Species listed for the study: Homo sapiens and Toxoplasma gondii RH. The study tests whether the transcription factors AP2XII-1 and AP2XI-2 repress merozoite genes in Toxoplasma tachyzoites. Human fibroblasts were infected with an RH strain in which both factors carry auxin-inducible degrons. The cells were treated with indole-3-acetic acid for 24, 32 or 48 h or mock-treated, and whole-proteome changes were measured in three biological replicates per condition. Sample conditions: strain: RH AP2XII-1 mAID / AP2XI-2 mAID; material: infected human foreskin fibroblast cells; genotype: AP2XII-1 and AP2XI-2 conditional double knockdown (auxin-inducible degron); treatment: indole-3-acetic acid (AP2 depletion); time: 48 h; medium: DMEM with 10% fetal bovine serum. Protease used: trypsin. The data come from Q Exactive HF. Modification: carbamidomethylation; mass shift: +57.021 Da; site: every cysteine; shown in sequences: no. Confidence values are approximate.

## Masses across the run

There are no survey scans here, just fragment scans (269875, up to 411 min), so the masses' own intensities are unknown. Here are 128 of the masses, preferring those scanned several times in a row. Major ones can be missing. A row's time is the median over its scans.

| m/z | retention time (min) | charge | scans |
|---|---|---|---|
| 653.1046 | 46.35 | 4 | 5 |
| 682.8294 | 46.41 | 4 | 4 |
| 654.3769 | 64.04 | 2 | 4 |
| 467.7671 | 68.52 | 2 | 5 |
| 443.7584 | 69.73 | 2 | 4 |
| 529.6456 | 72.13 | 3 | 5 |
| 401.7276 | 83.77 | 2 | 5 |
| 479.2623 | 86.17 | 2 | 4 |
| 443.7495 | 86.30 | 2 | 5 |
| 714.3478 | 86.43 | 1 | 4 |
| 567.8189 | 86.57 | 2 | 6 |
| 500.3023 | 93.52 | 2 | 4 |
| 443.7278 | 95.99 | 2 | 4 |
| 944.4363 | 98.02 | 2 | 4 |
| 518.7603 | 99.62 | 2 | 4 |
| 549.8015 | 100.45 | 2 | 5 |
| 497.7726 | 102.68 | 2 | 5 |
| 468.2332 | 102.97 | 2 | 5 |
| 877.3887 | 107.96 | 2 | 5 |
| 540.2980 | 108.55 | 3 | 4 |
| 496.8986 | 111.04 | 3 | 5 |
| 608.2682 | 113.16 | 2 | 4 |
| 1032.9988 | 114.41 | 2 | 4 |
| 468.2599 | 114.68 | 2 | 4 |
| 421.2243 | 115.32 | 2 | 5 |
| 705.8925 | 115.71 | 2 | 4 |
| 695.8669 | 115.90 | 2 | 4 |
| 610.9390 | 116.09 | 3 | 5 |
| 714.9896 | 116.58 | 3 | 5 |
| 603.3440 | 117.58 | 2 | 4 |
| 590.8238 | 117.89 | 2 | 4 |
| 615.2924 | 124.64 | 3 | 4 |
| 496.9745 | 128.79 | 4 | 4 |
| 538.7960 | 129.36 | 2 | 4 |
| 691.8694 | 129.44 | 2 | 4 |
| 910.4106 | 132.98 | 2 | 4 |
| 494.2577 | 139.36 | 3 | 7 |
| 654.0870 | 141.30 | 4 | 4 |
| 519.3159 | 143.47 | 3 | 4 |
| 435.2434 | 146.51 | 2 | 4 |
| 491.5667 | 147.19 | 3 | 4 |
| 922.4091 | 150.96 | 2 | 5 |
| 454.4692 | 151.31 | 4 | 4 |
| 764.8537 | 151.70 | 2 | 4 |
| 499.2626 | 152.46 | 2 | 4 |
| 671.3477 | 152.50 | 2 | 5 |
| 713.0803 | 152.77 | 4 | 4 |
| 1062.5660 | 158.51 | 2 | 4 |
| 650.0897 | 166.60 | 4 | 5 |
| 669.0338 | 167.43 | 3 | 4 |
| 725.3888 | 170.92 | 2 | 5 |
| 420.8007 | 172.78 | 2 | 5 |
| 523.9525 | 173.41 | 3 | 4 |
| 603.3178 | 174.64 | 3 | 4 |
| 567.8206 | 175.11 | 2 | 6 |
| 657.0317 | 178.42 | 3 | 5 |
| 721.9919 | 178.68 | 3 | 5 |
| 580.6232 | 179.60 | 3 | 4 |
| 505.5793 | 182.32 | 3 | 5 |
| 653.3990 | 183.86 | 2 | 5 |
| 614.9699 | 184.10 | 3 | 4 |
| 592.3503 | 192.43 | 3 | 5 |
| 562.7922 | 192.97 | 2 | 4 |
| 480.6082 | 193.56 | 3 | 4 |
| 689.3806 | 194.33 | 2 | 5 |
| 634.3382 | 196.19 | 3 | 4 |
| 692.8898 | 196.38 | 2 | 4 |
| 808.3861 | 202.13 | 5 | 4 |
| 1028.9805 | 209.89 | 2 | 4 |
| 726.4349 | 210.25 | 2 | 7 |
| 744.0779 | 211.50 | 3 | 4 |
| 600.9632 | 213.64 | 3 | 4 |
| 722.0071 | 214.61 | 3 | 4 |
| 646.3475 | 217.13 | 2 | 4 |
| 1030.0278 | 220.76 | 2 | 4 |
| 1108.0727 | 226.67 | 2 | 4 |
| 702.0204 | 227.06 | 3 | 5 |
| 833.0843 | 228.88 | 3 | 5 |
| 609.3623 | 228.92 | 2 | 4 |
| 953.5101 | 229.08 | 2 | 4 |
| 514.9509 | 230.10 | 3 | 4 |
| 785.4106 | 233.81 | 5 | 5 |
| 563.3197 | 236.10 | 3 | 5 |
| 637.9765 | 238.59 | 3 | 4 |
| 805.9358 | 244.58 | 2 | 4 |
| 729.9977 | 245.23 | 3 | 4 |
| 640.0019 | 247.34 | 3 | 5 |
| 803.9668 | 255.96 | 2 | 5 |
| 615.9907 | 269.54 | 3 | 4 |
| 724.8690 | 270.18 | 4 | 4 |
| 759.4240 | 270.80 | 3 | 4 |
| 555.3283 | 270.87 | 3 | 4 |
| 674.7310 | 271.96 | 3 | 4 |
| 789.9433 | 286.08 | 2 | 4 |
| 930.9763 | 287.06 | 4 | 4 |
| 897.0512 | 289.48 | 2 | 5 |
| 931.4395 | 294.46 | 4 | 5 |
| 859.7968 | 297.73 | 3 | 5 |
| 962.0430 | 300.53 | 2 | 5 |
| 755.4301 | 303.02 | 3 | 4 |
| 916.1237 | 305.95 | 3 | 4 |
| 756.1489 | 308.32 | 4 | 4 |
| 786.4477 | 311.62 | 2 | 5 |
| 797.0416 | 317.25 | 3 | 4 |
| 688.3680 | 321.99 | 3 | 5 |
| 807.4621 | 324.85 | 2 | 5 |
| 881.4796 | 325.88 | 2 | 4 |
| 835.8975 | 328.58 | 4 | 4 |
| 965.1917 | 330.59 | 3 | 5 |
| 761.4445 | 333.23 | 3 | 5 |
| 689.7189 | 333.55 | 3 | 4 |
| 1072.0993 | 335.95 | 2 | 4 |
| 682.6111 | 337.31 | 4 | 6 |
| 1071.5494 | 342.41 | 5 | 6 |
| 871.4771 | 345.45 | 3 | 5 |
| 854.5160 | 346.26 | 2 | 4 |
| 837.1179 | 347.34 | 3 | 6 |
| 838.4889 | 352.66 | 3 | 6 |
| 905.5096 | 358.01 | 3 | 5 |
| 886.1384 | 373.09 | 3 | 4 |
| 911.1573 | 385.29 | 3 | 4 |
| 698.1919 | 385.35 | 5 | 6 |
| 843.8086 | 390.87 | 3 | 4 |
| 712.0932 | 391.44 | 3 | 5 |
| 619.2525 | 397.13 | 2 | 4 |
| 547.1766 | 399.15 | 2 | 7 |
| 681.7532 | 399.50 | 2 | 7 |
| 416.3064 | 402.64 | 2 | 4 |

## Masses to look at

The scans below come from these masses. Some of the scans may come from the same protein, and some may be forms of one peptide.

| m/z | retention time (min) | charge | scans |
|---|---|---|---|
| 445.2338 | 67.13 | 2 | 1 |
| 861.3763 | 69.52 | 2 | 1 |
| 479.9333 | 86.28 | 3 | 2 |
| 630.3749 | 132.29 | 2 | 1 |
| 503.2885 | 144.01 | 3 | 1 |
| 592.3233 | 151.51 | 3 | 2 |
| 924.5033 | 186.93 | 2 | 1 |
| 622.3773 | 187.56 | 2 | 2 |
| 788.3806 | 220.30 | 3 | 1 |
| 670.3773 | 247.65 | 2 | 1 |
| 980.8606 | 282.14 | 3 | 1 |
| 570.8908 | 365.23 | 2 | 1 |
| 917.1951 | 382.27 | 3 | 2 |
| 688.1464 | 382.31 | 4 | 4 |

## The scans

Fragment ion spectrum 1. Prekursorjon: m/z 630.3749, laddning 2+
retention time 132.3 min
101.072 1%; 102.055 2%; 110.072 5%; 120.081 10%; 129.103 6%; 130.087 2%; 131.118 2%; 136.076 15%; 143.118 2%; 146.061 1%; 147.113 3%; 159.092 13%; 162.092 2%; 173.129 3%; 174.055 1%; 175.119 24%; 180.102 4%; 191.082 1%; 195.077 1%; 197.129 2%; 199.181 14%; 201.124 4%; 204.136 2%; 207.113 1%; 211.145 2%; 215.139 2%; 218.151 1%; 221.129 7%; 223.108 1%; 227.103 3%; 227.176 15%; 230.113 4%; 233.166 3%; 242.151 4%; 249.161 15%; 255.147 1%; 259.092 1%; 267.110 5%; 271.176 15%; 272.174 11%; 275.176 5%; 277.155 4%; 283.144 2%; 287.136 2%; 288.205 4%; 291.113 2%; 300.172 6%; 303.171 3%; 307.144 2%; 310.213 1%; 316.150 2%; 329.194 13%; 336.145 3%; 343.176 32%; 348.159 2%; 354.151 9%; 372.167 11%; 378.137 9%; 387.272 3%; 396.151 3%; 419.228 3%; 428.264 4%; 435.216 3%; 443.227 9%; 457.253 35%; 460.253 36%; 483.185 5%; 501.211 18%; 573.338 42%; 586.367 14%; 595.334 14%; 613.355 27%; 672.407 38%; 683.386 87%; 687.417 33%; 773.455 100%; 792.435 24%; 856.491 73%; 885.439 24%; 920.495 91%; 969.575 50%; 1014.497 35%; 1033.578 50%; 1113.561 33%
Interpreted peaks:
y1 175.119
y4 460.253
y5 573.338
y6 672.407
y7 773.455
y8 920.495
y9 1033.578
b2 227.176
b6 687.417
y4-NH3 443.227
y8-CH4SO 856.491
y9-CH4SO 969.575
a2 199.181
int VLP 310.213
int M[+15.9949]TV 348.159
Suggested sequence: ILLM[+15.9949]TVLPTSR
Certainty: very high, 99%
Other contenders: n/a
Protein: Uncharacterized protein (BN1205_027560, B6KRG4, Toxoplasma gondii)

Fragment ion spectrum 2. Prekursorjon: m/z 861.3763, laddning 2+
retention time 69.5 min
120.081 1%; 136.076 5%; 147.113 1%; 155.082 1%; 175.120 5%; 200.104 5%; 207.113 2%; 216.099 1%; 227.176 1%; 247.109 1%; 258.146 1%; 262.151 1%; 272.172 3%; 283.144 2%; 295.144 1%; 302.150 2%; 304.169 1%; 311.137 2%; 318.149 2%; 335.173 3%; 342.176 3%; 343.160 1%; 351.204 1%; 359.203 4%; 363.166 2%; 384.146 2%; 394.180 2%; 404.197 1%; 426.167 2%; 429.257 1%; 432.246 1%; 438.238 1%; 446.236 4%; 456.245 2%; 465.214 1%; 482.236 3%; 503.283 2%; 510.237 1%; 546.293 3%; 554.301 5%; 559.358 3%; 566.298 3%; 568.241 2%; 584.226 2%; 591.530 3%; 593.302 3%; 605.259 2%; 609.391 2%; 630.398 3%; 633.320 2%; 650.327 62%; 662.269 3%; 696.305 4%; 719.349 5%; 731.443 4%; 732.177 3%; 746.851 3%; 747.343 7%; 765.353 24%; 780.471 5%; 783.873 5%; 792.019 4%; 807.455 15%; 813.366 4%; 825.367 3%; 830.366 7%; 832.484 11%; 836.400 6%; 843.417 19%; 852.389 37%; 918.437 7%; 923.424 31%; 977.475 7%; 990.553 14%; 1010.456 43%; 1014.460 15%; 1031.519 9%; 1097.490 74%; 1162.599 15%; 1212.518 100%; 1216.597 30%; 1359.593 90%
Interpreted peaks:
y1 175.120
y2 262.151
y3 359.203
y4 446.236
y5 593.302
y6 650.327
y7 765.353
y8 852.389
y9 923.424
y10 1010.456
y11 1097.490
y12 1212.518
y13 1359.593
b3 200.104
b4 363.166
b5 510.237
y3-NH3 342.176
y7-H2O 747.343
a4 335.173
int YF-CO 283.144
int YF 311.137
int YFD 426.167
immonium F 120.081
immonium Y 136.076
Suggested sequence: GAAYFDSSASN[+0.9840]GFSPSR
Certainty: very high, 99%
Other contenders: n/a
Protein: Uncharacterized protein (BN1205_027560, B6KRG4, Toxoplasma gondii)

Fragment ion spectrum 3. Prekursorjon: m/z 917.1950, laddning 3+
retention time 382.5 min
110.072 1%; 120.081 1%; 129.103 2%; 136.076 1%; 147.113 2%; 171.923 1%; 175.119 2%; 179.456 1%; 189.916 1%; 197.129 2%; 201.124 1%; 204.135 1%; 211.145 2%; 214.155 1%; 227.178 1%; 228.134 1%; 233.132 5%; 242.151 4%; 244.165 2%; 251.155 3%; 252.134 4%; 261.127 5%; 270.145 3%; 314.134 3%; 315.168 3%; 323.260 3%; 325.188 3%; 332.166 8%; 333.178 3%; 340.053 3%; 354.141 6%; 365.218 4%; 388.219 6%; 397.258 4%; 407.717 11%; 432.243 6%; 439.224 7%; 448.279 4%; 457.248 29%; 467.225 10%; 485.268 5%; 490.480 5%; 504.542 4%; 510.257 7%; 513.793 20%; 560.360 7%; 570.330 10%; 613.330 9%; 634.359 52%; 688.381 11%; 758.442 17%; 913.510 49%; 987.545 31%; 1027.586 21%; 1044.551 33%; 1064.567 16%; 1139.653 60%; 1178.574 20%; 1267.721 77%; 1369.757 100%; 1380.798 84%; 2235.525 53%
Interpreted peaks:
y1 147.113
y2 204.135
y3 333.178
y4 432.243
y8 758.442
y11 987.545
y15 1369.757
b3 354.141
b4 467.225
b7^2+ 407.717
b8^2+ 457.248
b9^2+ 513.793
b10 1139.653
b10^2+ 570.330
b11 1267.721
b11^2+ 634.359
b12 1380.798
y1-H2O 129.103
y3-H2O 315.168
y11-H2O^2+ 485.268
int LP 211.145
int LQ-CO 214.155
int AGV 228.134
int LQ 242.151
int PAT-H2O 252.134
int PAT 270.145
immonium H 110.072
Suggested sequence: DTHLPLHVLLQLPATLASAGVAVVEGK
Certainty: very high, 99%
Other contenders: n/a
Protein: Uncharacterized protein (BN1205_027560, B6KRG4, Toxoplasma gondii)

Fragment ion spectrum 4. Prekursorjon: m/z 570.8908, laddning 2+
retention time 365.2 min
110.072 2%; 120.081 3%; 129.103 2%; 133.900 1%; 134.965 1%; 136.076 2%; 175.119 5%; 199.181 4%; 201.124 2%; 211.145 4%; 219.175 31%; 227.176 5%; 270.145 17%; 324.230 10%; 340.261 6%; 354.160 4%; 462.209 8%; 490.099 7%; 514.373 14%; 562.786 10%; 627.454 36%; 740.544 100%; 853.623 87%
Interpreted peaks:
y1 175.119
y4 514.373
y5 627.454
y6 740.544
y7 853.623
b3-H2O 270.145
int LL-CO 199.181
int SL 201.124
int LL 227.176
int LLL 340.261
Suggested sequence: SSLLLLLLLR
Certainty: very high, 99%
Other contenders: n/a
Protein: Uncharacterized protein (BN1205_027560, B6KRG4, Toxoplasma gondii)

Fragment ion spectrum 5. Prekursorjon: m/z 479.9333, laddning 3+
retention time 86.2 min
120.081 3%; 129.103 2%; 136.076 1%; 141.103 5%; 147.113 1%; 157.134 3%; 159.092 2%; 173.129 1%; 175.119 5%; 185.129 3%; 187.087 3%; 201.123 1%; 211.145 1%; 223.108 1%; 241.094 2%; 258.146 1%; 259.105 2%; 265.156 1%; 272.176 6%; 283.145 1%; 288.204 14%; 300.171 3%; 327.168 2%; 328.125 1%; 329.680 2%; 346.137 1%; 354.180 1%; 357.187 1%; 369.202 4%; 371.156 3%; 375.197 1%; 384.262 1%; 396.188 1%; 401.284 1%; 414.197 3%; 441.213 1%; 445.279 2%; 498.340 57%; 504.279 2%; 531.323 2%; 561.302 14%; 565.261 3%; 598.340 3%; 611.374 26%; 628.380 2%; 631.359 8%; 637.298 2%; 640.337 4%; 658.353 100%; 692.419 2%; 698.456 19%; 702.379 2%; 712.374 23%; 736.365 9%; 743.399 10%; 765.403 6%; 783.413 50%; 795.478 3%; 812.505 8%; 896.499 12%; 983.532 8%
Interpreted peaks:
y1 175.119
y3 369.202
y6 712.374
y7 783.413
y8 896.499
y9 983.532
b2 185.129
y7-H2O 765.403
a2 157.134
int GNS-H2O 241.094
int GNS 259.105
Suggested sequence: ALVGNSLATLEHGR
Certainty: very high, 99%
Other contenders: n/a
Protein: Uncharacterized protein (BN1205_027560, B6KRG4, Toxoplasma gondii)

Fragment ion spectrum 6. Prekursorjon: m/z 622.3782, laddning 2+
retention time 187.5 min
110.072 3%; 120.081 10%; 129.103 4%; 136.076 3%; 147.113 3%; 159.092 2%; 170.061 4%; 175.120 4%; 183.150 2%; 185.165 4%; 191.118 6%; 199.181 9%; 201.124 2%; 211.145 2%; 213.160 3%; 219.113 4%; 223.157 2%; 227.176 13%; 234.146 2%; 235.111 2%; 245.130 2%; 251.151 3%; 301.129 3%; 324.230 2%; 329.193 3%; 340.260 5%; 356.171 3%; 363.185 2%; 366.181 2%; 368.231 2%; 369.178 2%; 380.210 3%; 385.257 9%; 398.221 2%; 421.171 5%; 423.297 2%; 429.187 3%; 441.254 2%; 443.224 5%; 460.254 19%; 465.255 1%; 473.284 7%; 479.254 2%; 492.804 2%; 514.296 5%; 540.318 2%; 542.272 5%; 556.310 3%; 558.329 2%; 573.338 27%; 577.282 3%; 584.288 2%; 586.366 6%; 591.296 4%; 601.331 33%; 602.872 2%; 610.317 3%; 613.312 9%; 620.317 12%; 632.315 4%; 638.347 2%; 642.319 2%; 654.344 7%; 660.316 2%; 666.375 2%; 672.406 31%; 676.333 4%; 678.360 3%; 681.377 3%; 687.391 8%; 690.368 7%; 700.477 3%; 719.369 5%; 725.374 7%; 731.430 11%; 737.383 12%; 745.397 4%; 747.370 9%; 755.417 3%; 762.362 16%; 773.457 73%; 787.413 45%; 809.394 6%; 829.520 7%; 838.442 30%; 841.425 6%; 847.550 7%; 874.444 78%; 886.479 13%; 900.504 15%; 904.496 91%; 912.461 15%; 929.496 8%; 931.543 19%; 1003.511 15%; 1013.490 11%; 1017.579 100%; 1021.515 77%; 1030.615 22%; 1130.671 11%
Against scan 1, the neutral mass is about 15.99 Da lighter. Recurring here: that scan's b2, y1, y4, y5, y6 and y7. Shifted by that mass: that scan's y8 to 904.496, y9 to 1017.579.
Interpreted peaks:
y1 175.120
y4 460.254
y5 573.338
y6 672.406
y7 773.457
y8 904.496
y9 1017.579
y10 1130.671
b2 227.176
b3 340.260
y4-NH3 443.224
y5-NH3 556.310
y8-H2O 886.479
a2 199.181
Suggested sequence: ILLMTVLPTSR
Certainty: very high, 99%
Other contenders: n/a
Protein: Uncharacterized protein (BN1205_027560, B6KRG4, Toxoplasma gondii)

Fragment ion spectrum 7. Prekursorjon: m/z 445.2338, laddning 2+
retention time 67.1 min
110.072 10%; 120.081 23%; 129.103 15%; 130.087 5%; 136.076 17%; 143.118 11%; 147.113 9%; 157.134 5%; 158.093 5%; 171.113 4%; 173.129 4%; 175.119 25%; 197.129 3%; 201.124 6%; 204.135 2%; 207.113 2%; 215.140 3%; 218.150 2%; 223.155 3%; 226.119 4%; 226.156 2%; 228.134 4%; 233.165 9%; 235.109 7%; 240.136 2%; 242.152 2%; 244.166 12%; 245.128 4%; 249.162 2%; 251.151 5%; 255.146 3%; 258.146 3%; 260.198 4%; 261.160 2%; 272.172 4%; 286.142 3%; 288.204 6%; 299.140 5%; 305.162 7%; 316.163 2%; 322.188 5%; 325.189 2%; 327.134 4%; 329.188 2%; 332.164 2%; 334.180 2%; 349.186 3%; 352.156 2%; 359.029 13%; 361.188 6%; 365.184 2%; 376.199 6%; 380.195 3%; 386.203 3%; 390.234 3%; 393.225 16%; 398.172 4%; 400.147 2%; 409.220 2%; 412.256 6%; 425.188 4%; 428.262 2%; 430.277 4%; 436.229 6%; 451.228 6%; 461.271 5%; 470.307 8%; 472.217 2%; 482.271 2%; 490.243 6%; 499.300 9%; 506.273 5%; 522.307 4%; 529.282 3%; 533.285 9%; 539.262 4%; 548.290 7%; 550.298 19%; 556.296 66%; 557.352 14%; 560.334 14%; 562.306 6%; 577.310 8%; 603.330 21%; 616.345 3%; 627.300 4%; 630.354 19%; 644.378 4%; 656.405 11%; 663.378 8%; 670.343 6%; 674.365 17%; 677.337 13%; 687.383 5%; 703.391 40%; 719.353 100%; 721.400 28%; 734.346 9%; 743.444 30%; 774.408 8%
Interpreted peaks:
y1 175.119
y2 322.188
y3 393.225
y5 719.353
b2 171.113
b3 334.180
y1-NH3 158.093
y2-NH3 305.162
y3-NH3 376.199
y4-NH3 539.262
b3-H2O 316.163
a2 143.118
prec-H2O^2+ 436.229
int YYA 398.172
immonium F 120.081
immonium Y 136.076
Suggested sequence: AVYYAFR
Certainty: high, 95%
Other contenders: n/a
Protein: Uncharacterized protein (BN1205_027560, B6KRG4, Toxoplasma gondii)
Probably co-isolated: HLEAVLIVADKK/3 at m/z 445.94, with y1 147.113, b2 251.151, b3 380.195, y3 390.234, b4 451.228, y4 461.271, b5 550.298

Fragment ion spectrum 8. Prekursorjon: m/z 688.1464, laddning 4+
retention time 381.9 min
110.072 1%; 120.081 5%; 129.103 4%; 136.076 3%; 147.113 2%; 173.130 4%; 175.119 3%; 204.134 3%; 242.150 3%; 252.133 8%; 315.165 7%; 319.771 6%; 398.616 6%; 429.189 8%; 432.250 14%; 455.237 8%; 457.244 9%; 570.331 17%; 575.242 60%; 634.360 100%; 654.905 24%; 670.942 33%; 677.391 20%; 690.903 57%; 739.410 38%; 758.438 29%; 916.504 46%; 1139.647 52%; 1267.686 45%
Same neutral mass as scan 3, at another charge. The peaks in common include scan 3's b8^2+, b10, b10^2+, b11^2+, y1, y2, y4 and y8.
Interpreted peaks:
y1 147.113
y2 204.134
y4 432.250
y8 758.438
y10 916.504
b8^2+ 457.244
b10 1139.647
b10^2+ 570.331
b11^2+ 634.360
b12^2+ 690.903
y1-H2O 129.103
y3-H2O 315.165
int LQ 242.150
immonium H 110.072
Suggested sequence: DTHLPLHVLLQLPATLASAGVAVVEGK
Certainty: high, 90%
Other contenders: n/a
Protein: Uncharacterized protein (BN1205_027560, B6KRG4, Toxoplasma gondii)

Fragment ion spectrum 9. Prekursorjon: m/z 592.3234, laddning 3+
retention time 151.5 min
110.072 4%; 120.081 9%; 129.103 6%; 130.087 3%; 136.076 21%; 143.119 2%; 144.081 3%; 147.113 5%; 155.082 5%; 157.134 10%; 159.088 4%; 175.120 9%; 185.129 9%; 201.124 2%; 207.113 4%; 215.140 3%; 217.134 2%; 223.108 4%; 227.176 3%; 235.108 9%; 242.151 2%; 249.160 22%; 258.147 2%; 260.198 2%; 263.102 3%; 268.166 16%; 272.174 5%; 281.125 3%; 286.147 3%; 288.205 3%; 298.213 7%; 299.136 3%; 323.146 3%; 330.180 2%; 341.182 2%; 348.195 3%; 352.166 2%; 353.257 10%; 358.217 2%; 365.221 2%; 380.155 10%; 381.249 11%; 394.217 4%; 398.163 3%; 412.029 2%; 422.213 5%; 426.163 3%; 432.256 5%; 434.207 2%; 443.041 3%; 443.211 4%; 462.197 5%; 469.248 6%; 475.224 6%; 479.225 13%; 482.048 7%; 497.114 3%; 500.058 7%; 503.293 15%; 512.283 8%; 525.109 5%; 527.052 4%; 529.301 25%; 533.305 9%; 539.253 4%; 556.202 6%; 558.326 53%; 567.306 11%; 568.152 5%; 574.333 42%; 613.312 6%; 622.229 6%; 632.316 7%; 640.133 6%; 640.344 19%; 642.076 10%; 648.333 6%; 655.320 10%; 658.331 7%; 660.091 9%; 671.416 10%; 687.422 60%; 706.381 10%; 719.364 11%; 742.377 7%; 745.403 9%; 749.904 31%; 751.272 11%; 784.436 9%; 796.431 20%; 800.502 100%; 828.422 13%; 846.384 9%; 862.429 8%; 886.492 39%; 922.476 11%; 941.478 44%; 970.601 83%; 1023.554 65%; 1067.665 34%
Interpreted peaks:
y1 147.113
y2 260.198
y6 558.326
y7 671.416
y9 886.492
y10 1023.554
y10^2+ 512.283
y13^2+ 706.381
y14^2+ 749.904
y1-H2O 129.103
y1-NH3 130.087
y11-H2O^2+ 567.306
a2 249.160
int GSL 258.147
int LPG 268.166
int PGGS 299.136
int LSF-H2O 330.180
int LSF 348.195
immonium H 110.072
immonium F 120.081
immonium Y 136.076
Suggested sequence: YLSFLQHSQLPGGSLK
Certainty: very high, 99%
Other contenders: n/a
Protein: Uncharacterized protein (BN1205_027560, B6KRG4, Toxoplasma gondii)

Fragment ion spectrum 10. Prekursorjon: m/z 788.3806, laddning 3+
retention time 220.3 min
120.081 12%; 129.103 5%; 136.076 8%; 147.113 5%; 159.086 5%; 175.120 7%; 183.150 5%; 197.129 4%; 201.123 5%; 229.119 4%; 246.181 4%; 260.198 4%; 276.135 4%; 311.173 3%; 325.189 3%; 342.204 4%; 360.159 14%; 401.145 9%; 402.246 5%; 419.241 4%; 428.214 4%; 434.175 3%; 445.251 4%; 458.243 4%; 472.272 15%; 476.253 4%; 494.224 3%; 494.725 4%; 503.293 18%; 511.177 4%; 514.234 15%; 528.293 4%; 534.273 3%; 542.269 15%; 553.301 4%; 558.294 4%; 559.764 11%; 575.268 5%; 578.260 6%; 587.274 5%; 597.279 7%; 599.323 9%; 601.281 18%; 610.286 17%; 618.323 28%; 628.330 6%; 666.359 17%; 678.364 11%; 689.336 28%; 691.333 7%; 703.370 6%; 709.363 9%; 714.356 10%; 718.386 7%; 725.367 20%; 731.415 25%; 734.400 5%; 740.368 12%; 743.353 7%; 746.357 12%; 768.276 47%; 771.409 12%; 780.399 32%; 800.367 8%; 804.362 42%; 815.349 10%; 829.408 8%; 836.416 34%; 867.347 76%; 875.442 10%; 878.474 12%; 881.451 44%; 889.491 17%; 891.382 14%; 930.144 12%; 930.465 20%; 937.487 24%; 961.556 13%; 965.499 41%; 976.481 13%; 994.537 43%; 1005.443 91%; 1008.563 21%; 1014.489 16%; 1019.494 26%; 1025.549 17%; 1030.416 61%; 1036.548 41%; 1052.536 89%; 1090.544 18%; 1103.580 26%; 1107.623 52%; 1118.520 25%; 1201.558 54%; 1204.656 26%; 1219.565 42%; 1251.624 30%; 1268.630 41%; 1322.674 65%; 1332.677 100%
Interpreted peaks:
y1 175.120
y4 402.246
y5 503.293
y6 618.323
y7 731.415
y8 878.474
y9 965.499
y10 1052.536
b4 511.177
b6 768.276
b7 867.347
b7^2+ 434.175
b8 1030.416
y14-NH3^2+ 740.368
immonium F 120.081
immonium Y 136.076
Suggested sequence: HEDEQEVYPALSSFLDTGAVR
Certainty: very high, 99%
Other contenders: n/a
Protein: Uncharacterized protein (BN1205_027560, B6KRG4, Toxoplasma gondii)

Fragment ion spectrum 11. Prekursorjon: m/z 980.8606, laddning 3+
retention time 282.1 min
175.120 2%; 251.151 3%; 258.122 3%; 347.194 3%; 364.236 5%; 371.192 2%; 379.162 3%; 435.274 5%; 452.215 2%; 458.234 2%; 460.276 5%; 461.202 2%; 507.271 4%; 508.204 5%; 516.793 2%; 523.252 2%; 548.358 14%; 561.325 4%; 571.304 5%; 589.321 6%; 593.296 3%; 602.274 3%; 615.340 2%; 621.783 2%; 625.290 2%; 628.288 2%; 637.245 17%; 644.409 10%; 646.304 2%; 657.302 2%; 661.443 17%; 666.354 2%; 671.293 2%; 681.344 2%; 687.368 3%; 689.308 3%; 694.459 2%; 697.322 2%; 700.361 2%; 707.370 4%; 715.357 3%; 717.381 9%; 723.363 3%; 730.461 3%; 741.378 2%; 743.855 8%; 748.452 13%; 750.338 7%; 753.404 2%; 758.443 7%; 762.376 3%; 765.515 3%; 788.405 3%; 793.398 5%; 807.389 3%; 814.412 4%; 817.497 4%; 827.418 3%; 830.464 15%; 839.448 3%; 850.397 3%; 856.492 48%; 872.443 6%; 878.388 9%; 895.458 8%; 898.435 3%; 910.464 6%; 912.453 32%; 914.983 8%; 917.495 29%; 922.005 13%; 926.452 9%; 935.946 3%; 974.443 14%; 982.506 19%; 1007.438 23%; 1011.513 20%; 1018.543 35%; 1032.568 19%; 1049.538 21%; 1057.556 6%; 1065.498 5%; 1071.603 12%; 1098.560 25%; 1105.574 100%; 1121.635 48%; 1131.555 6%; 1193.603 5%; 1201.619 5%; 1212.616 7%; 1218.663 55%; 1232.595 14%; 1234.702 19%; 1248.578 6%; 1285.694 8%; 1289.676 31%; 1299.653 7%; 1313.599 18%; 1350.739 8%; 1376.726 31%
Interpreted peaks:
y3 347.194
y4 460.276
y5 589.321
y6 717.381
y7 830.464
y8 917.495
y9 1018.543
y10 1105.574
y11 1218.663
y13 1376.726
y17^2+ 910.464
b2 251.151
b3 364.236
b4 435.274
b5 548.358
b6 661.443
b11 1121.635
b11^2+ 561.325
y5-H2O 571.304
y6-NH3 700.361
y22-H2O^2+ 1131.555
b7-H2O 730.461
b8-H2O 817.497
b10-H2O^2+ 516.793
int LQE 371.192
Suggested sequence: LHLALLSSSQALDSQSALSTSLQELAEK
Certainty: very high, 99%
Other contenders: n/a
Protein: Uncharacterized protein (BN1205_027560, B6KRG4, Toxoplasma gondii)

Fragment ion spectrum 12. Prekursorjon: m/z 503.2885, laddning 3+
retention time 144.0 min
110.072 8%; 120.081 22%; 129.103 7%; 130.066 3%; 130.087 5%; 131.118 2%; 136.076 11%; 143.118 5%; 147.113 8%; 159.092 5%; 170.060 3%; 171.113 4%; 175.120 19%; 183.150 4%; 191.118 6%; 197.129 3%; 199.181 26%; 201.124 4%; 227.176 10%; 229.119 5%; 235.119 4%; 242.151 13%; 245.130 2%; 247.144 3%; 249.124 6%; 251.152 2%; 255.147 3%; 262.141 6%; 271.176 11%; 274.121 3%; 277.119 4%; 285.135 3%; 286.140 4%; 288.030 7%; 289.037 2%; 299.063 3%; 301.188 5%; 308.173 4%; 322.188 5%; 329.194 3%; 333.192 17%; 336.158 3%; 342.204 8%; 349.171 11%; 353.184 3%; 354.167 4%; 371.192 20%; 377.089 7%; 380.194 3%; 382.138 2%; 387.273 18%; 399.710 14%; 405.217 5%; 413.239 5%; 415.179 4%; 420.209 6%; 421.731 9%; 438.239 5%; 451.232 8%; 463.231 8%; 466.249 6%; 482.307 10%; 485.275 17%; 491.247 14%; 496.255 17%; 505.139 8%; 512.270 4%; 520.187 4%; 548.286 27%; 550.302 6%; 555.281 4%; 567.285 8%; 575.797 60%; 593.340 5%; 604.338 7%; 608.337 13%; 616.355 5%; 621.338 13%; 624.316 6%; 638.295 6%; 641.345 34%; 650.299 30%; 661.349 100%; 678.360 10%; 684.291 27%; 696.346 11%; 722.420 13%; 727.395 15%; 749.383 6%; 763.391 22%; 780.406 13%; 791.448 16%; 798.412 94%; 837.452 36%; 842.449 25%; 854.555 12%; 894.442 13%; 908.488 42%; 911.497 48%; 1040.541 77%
Interpreted peaks:
y1 147.113
y2 262.141
y3 349.171
y4 420.209
y5 491.247
y6 604.338
y7 661.349
y8 798.412
y8^2+ 399.710
y9 911.497
y10 1040.541
y12^2+ 641.345
b2 227.176
y1-H2O 129.103
y1-NH3 130.087
y8-H2O 780.406
y11-H2O^2+ 575.797
a2 199.181
int GL-CO 143.118
int GL 171.113
int LQ 242.151
int LH 251.152
int LHG 308.173
int LQE-H2O 353.184
int LQE 371.192
int ELH 380.194
immonium H 110.072
Suggested sequence: LLLQELHGLAASDK
Certainty: very high, 99%
Other contenders: n/a
Protein: Uncharacterized protein (BN1205_027560, B6KRG4, Toxoplasma gondii)

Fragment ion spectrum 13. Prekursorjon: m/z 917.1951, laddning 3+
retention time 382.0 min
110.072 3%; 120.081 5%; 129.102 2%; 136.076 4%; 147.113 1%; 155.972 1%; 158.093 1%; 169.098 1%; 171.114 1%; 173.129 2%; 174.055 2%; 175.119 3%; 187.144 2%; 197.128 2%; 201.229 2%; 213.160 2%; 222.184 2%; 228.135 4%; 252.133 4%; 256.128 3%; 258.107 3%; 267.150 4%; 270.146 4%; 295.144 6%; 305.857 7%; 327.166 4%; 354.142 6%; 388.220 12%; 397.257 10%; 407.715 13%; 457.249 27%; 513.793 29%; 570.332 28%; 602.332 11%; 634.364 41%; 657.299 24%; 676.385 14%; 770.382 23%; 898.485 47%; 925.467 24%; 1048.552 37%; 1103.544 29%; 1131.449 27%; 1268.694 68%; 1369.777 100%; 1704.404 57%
Same precursor as scan 3. The peaks in common include that scan's b3, b7^2+, b8^2+, b9^2+, b10^2+, b11^2+, y1 and y15.
Interpreted peaks:
y1 147.113
y15 1369.777
b3 354.142
b7^2+ 407.715
b8^2+ 457.249
b9^2+ 513.793
b10^2+ 570.332
b11^2+ 634.364
y1-H2O 129.102
y15-H2O^2+ 676.385
int PA 169.098
int VA 171.114
int VL 213.160
int AGV 228.135
int PAT-H2O 252.133
int PAT 270.146
immonium H 110.072
Suggested sequence: DTHLPLHVLLQLPATLASAGVAVVEGK
Certainty: high, 90%
Other contenders: n/a
Protein: Uncharacterized protein (BN1205_027560, B6KRG4, Toxoplasma gondii)

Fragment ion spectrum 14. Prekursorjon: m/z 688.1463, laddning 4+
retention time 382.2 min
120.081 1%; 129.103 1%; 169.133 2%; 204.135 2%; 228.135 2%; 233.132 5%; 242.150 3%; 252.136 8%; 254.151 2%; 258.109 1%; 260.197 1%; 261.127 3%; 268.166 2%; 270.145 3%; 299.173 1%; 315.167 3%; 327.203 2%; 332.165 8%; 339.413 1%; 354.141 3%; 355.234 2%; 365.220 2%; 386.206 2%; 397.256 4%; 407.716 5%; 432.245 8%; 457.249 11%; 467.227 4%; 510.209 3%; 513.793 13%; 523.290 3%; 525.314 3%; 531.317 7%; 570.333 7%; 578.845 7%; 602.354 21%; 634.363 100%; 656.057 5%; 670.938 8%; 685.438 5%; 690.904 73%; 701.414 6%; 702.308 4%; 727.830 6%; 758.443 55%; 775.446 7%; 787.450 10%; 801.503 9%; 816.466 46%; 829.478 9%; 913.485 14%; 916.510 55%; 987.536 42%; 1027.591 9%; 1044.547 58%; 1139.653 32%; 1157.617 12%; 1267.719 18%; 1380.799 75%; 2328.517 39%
Same precursor as scan 8 and at about the same time. Shared peaks include scan 8's b10, b10^2+, b11^2+, b12^2+, y2, y4, y8 and y10.
Interpreted peaks:
y2 204.135
y4 432.245
y5 531.317
y6 602.354
y7 701.414
y8 758.443
y9 829.478
y10 916.510
y11 987.536
b3 354.141
b4 467.227
b7^2+ 407.716
b8 913.485
b8^2+ 457.249
b9^2+ 513.793
b10 1139.653
b10^2+ 570.333
b11 1267.719
b11^2+ 634.363
b12 1380.799
b12^2+ 690.904
y1-H2O 129.103
y3-H2O 315.167
b15-H2O^2+ 816.466
int AGV 228.135
int LQ 242.150
int PAT-H2O 252.136
int PAT 270.145
int AGVA 299.173
int GVAV 327.203
int LLQ 355.234
Suggested sequence: DTHLPLHVLLQLPATLASAGVAVVEGK
Certainty: very high, 99%
Other contenders: n/a
Protein: Uncharacterized protein (BN1205_027560, B6KRG4, Toxoplasma gondii)

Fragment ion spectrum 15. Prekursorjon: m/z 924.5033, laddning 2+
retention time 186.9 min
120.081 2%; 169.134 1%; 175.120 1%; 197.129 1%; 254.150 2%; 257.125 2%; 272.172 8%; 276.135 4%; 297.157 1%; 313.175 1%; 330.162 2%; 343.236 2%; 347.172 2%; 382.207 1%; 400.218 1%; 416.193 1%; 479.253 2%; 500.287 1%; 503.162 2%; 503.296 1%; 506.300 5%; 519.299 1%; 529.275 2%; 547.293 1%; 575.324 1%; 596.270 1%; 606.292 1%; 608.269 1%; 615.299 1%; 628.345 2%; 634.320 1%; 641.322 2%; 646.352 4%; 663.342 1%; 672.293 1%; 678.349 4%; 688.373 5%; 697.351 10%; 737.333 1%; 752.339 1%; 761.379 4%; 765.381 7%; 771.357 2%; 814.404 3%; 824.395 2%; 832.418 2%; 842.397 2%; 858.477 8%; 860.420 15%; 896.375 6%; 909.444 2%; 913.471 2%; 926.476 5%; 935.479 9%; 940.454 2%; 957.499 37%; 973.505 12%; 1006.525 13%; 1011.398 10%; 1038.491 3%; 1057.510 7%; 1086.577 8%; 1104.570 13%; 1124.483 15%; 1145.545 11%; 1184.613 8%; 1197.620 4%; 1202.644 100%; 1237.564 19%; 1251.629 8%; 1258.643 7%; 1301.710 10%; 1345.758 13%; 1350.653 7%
Interpreted peaks:
y3 343.236
y4 506.300
y6 678.349
y7 765.381
y9 935.479
y10 1006.525
y12 1202.644
y13 1301.710
b2 276.135
b3 347.172
b5 547.293
b6 646.352
b4-H2O 416.193
b5-H2O 529.275
b6-H2O 628.345
int QASL 400.218
immonium F 120.081
Suggested sequence: FQASLVPVAGLSGDYPVK
Certainty: very high, 99%
Other contenders: n/a
Protein: Uncharacterized protein (BN1205_027560, B6KRG4, Toxoplasma gondii)

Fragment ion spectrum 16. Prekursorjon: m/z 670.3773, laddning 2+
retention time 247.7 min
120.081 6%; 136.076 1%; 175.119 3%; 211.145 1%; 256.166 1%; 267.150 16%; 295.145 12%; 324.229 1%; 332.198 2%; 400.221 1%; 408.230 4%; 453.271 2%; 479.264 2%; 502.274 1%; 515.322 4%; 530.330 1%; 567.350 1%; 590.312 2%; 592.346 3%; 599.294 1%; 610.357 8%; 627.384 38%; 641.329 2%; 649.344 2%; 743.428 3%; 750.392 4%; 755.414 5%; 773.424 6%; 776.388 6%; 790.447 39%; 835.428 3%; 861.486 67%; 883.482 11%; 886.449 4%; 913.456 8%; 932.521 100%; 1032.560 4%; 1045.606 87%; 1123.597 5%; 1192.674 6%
Interpreted peaks:
y1 175.119
y4 530.330
y5 627.384
y6 790.447
y7 861.486
y8 932.521
y9 1045.606
y10 1192.674
b2 295.145
b3 408.230
b4 479.264
y3-NH3 400.221
y5-NH3 610.357
y6-NH3 773.424
a2 267.150
int PL 211.145
int LAA 256.166
int PLL 324.229
int FLA 332.198
int PLLE 453.271
immonium F 120.081
immonium Y 136.076
Suggested sequence: FFLAAYPLLER
Certainty: very high, 99%
Other contenders: n/a
Protein: Uncharacterized protein (BN1205_027560, B6KRG4, Toxoplasma gondii)
Probably co-isolated: HLEVLYMPIYTFAQQR/3 at m/z 670.35, with y4 502.274, b5 592.346, y5 649.344, y6 750.392, b6 755.414, b7 886.449, y7 913.456, y9 1123.597

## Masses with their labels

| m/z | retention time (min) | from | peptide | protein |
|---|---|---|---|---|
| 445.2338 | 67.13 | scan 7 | AVYYAFR | Uncharacterized protein (B6KRG4) |
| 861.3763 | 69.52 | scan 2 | GAAYFDSSASN[+0.9840]GFSPSR | Uncharacterized protein (B6KRG4) |
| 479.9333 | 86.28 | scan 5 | ALVGNSLATLEHGR | Uncharacterized protein (B6KRG4) |
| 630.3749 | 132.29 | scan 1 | ILLM[+15.9949]TVLPTSR | Uncharacterized protein (B6KRG4) |
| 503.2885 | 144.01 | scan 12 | LLLQELHGLAASDK | Uncharacterized protein (B6KRG4) |
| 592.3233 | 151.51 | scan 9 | YLSFLQHSQLPGGSLK | Uncharacterized protein (B6KRG4) |
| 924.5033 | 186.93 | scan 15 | FQASLVPVAGLSGDYPVK | Uncharacterized protein (B6KRG4) |
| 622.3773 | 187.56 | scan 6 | ILLMTVLPTSR | Uncharacterized protein (B6KRG4) |
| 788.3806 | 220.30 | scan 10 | HEDEQEVYPALSSFLDTGAVR | Uncharacterized protein (B6KRG4) |
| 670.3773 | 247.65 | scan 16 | FFLAAYPLLER | Uncharacterized protein (B6KRG4) |
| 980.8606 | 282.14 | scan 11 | LHLALLSSSQALDSQSALSTSLQELAEK | Uncharacterized protein (B6KRG4) |
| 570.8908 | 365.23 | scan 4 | SSLLLLLLLR | Uncharacterized protein (B6KRG4) |
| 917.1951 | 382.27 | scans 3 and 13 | DTHLPLHVLLQLPATLASAGVAVVEGK | Uncharacterized protein (B6KRG4) |
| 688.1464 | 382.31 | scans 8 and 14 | DTHLPLHVLLQLPATLASAGVAVVEGK | Uncharacterized protein (B6KRG4) |

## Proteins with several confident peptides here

- Scans 1, 2, 3, 4, 5, 6, 7, 8, 9, 10, 11, 12, 13, 14, 15 and 16: 12 peptides of Uncharacterized protein (BN1205_027560, B6KRG4, Toxoplasma gondii). These scans cover residues 172-189, 193-213, 298-340, 402-415, 435-448, 525-531, 723-750, 755-771, 807-816, 873-883 and 1023-1033 of its 1174 residues.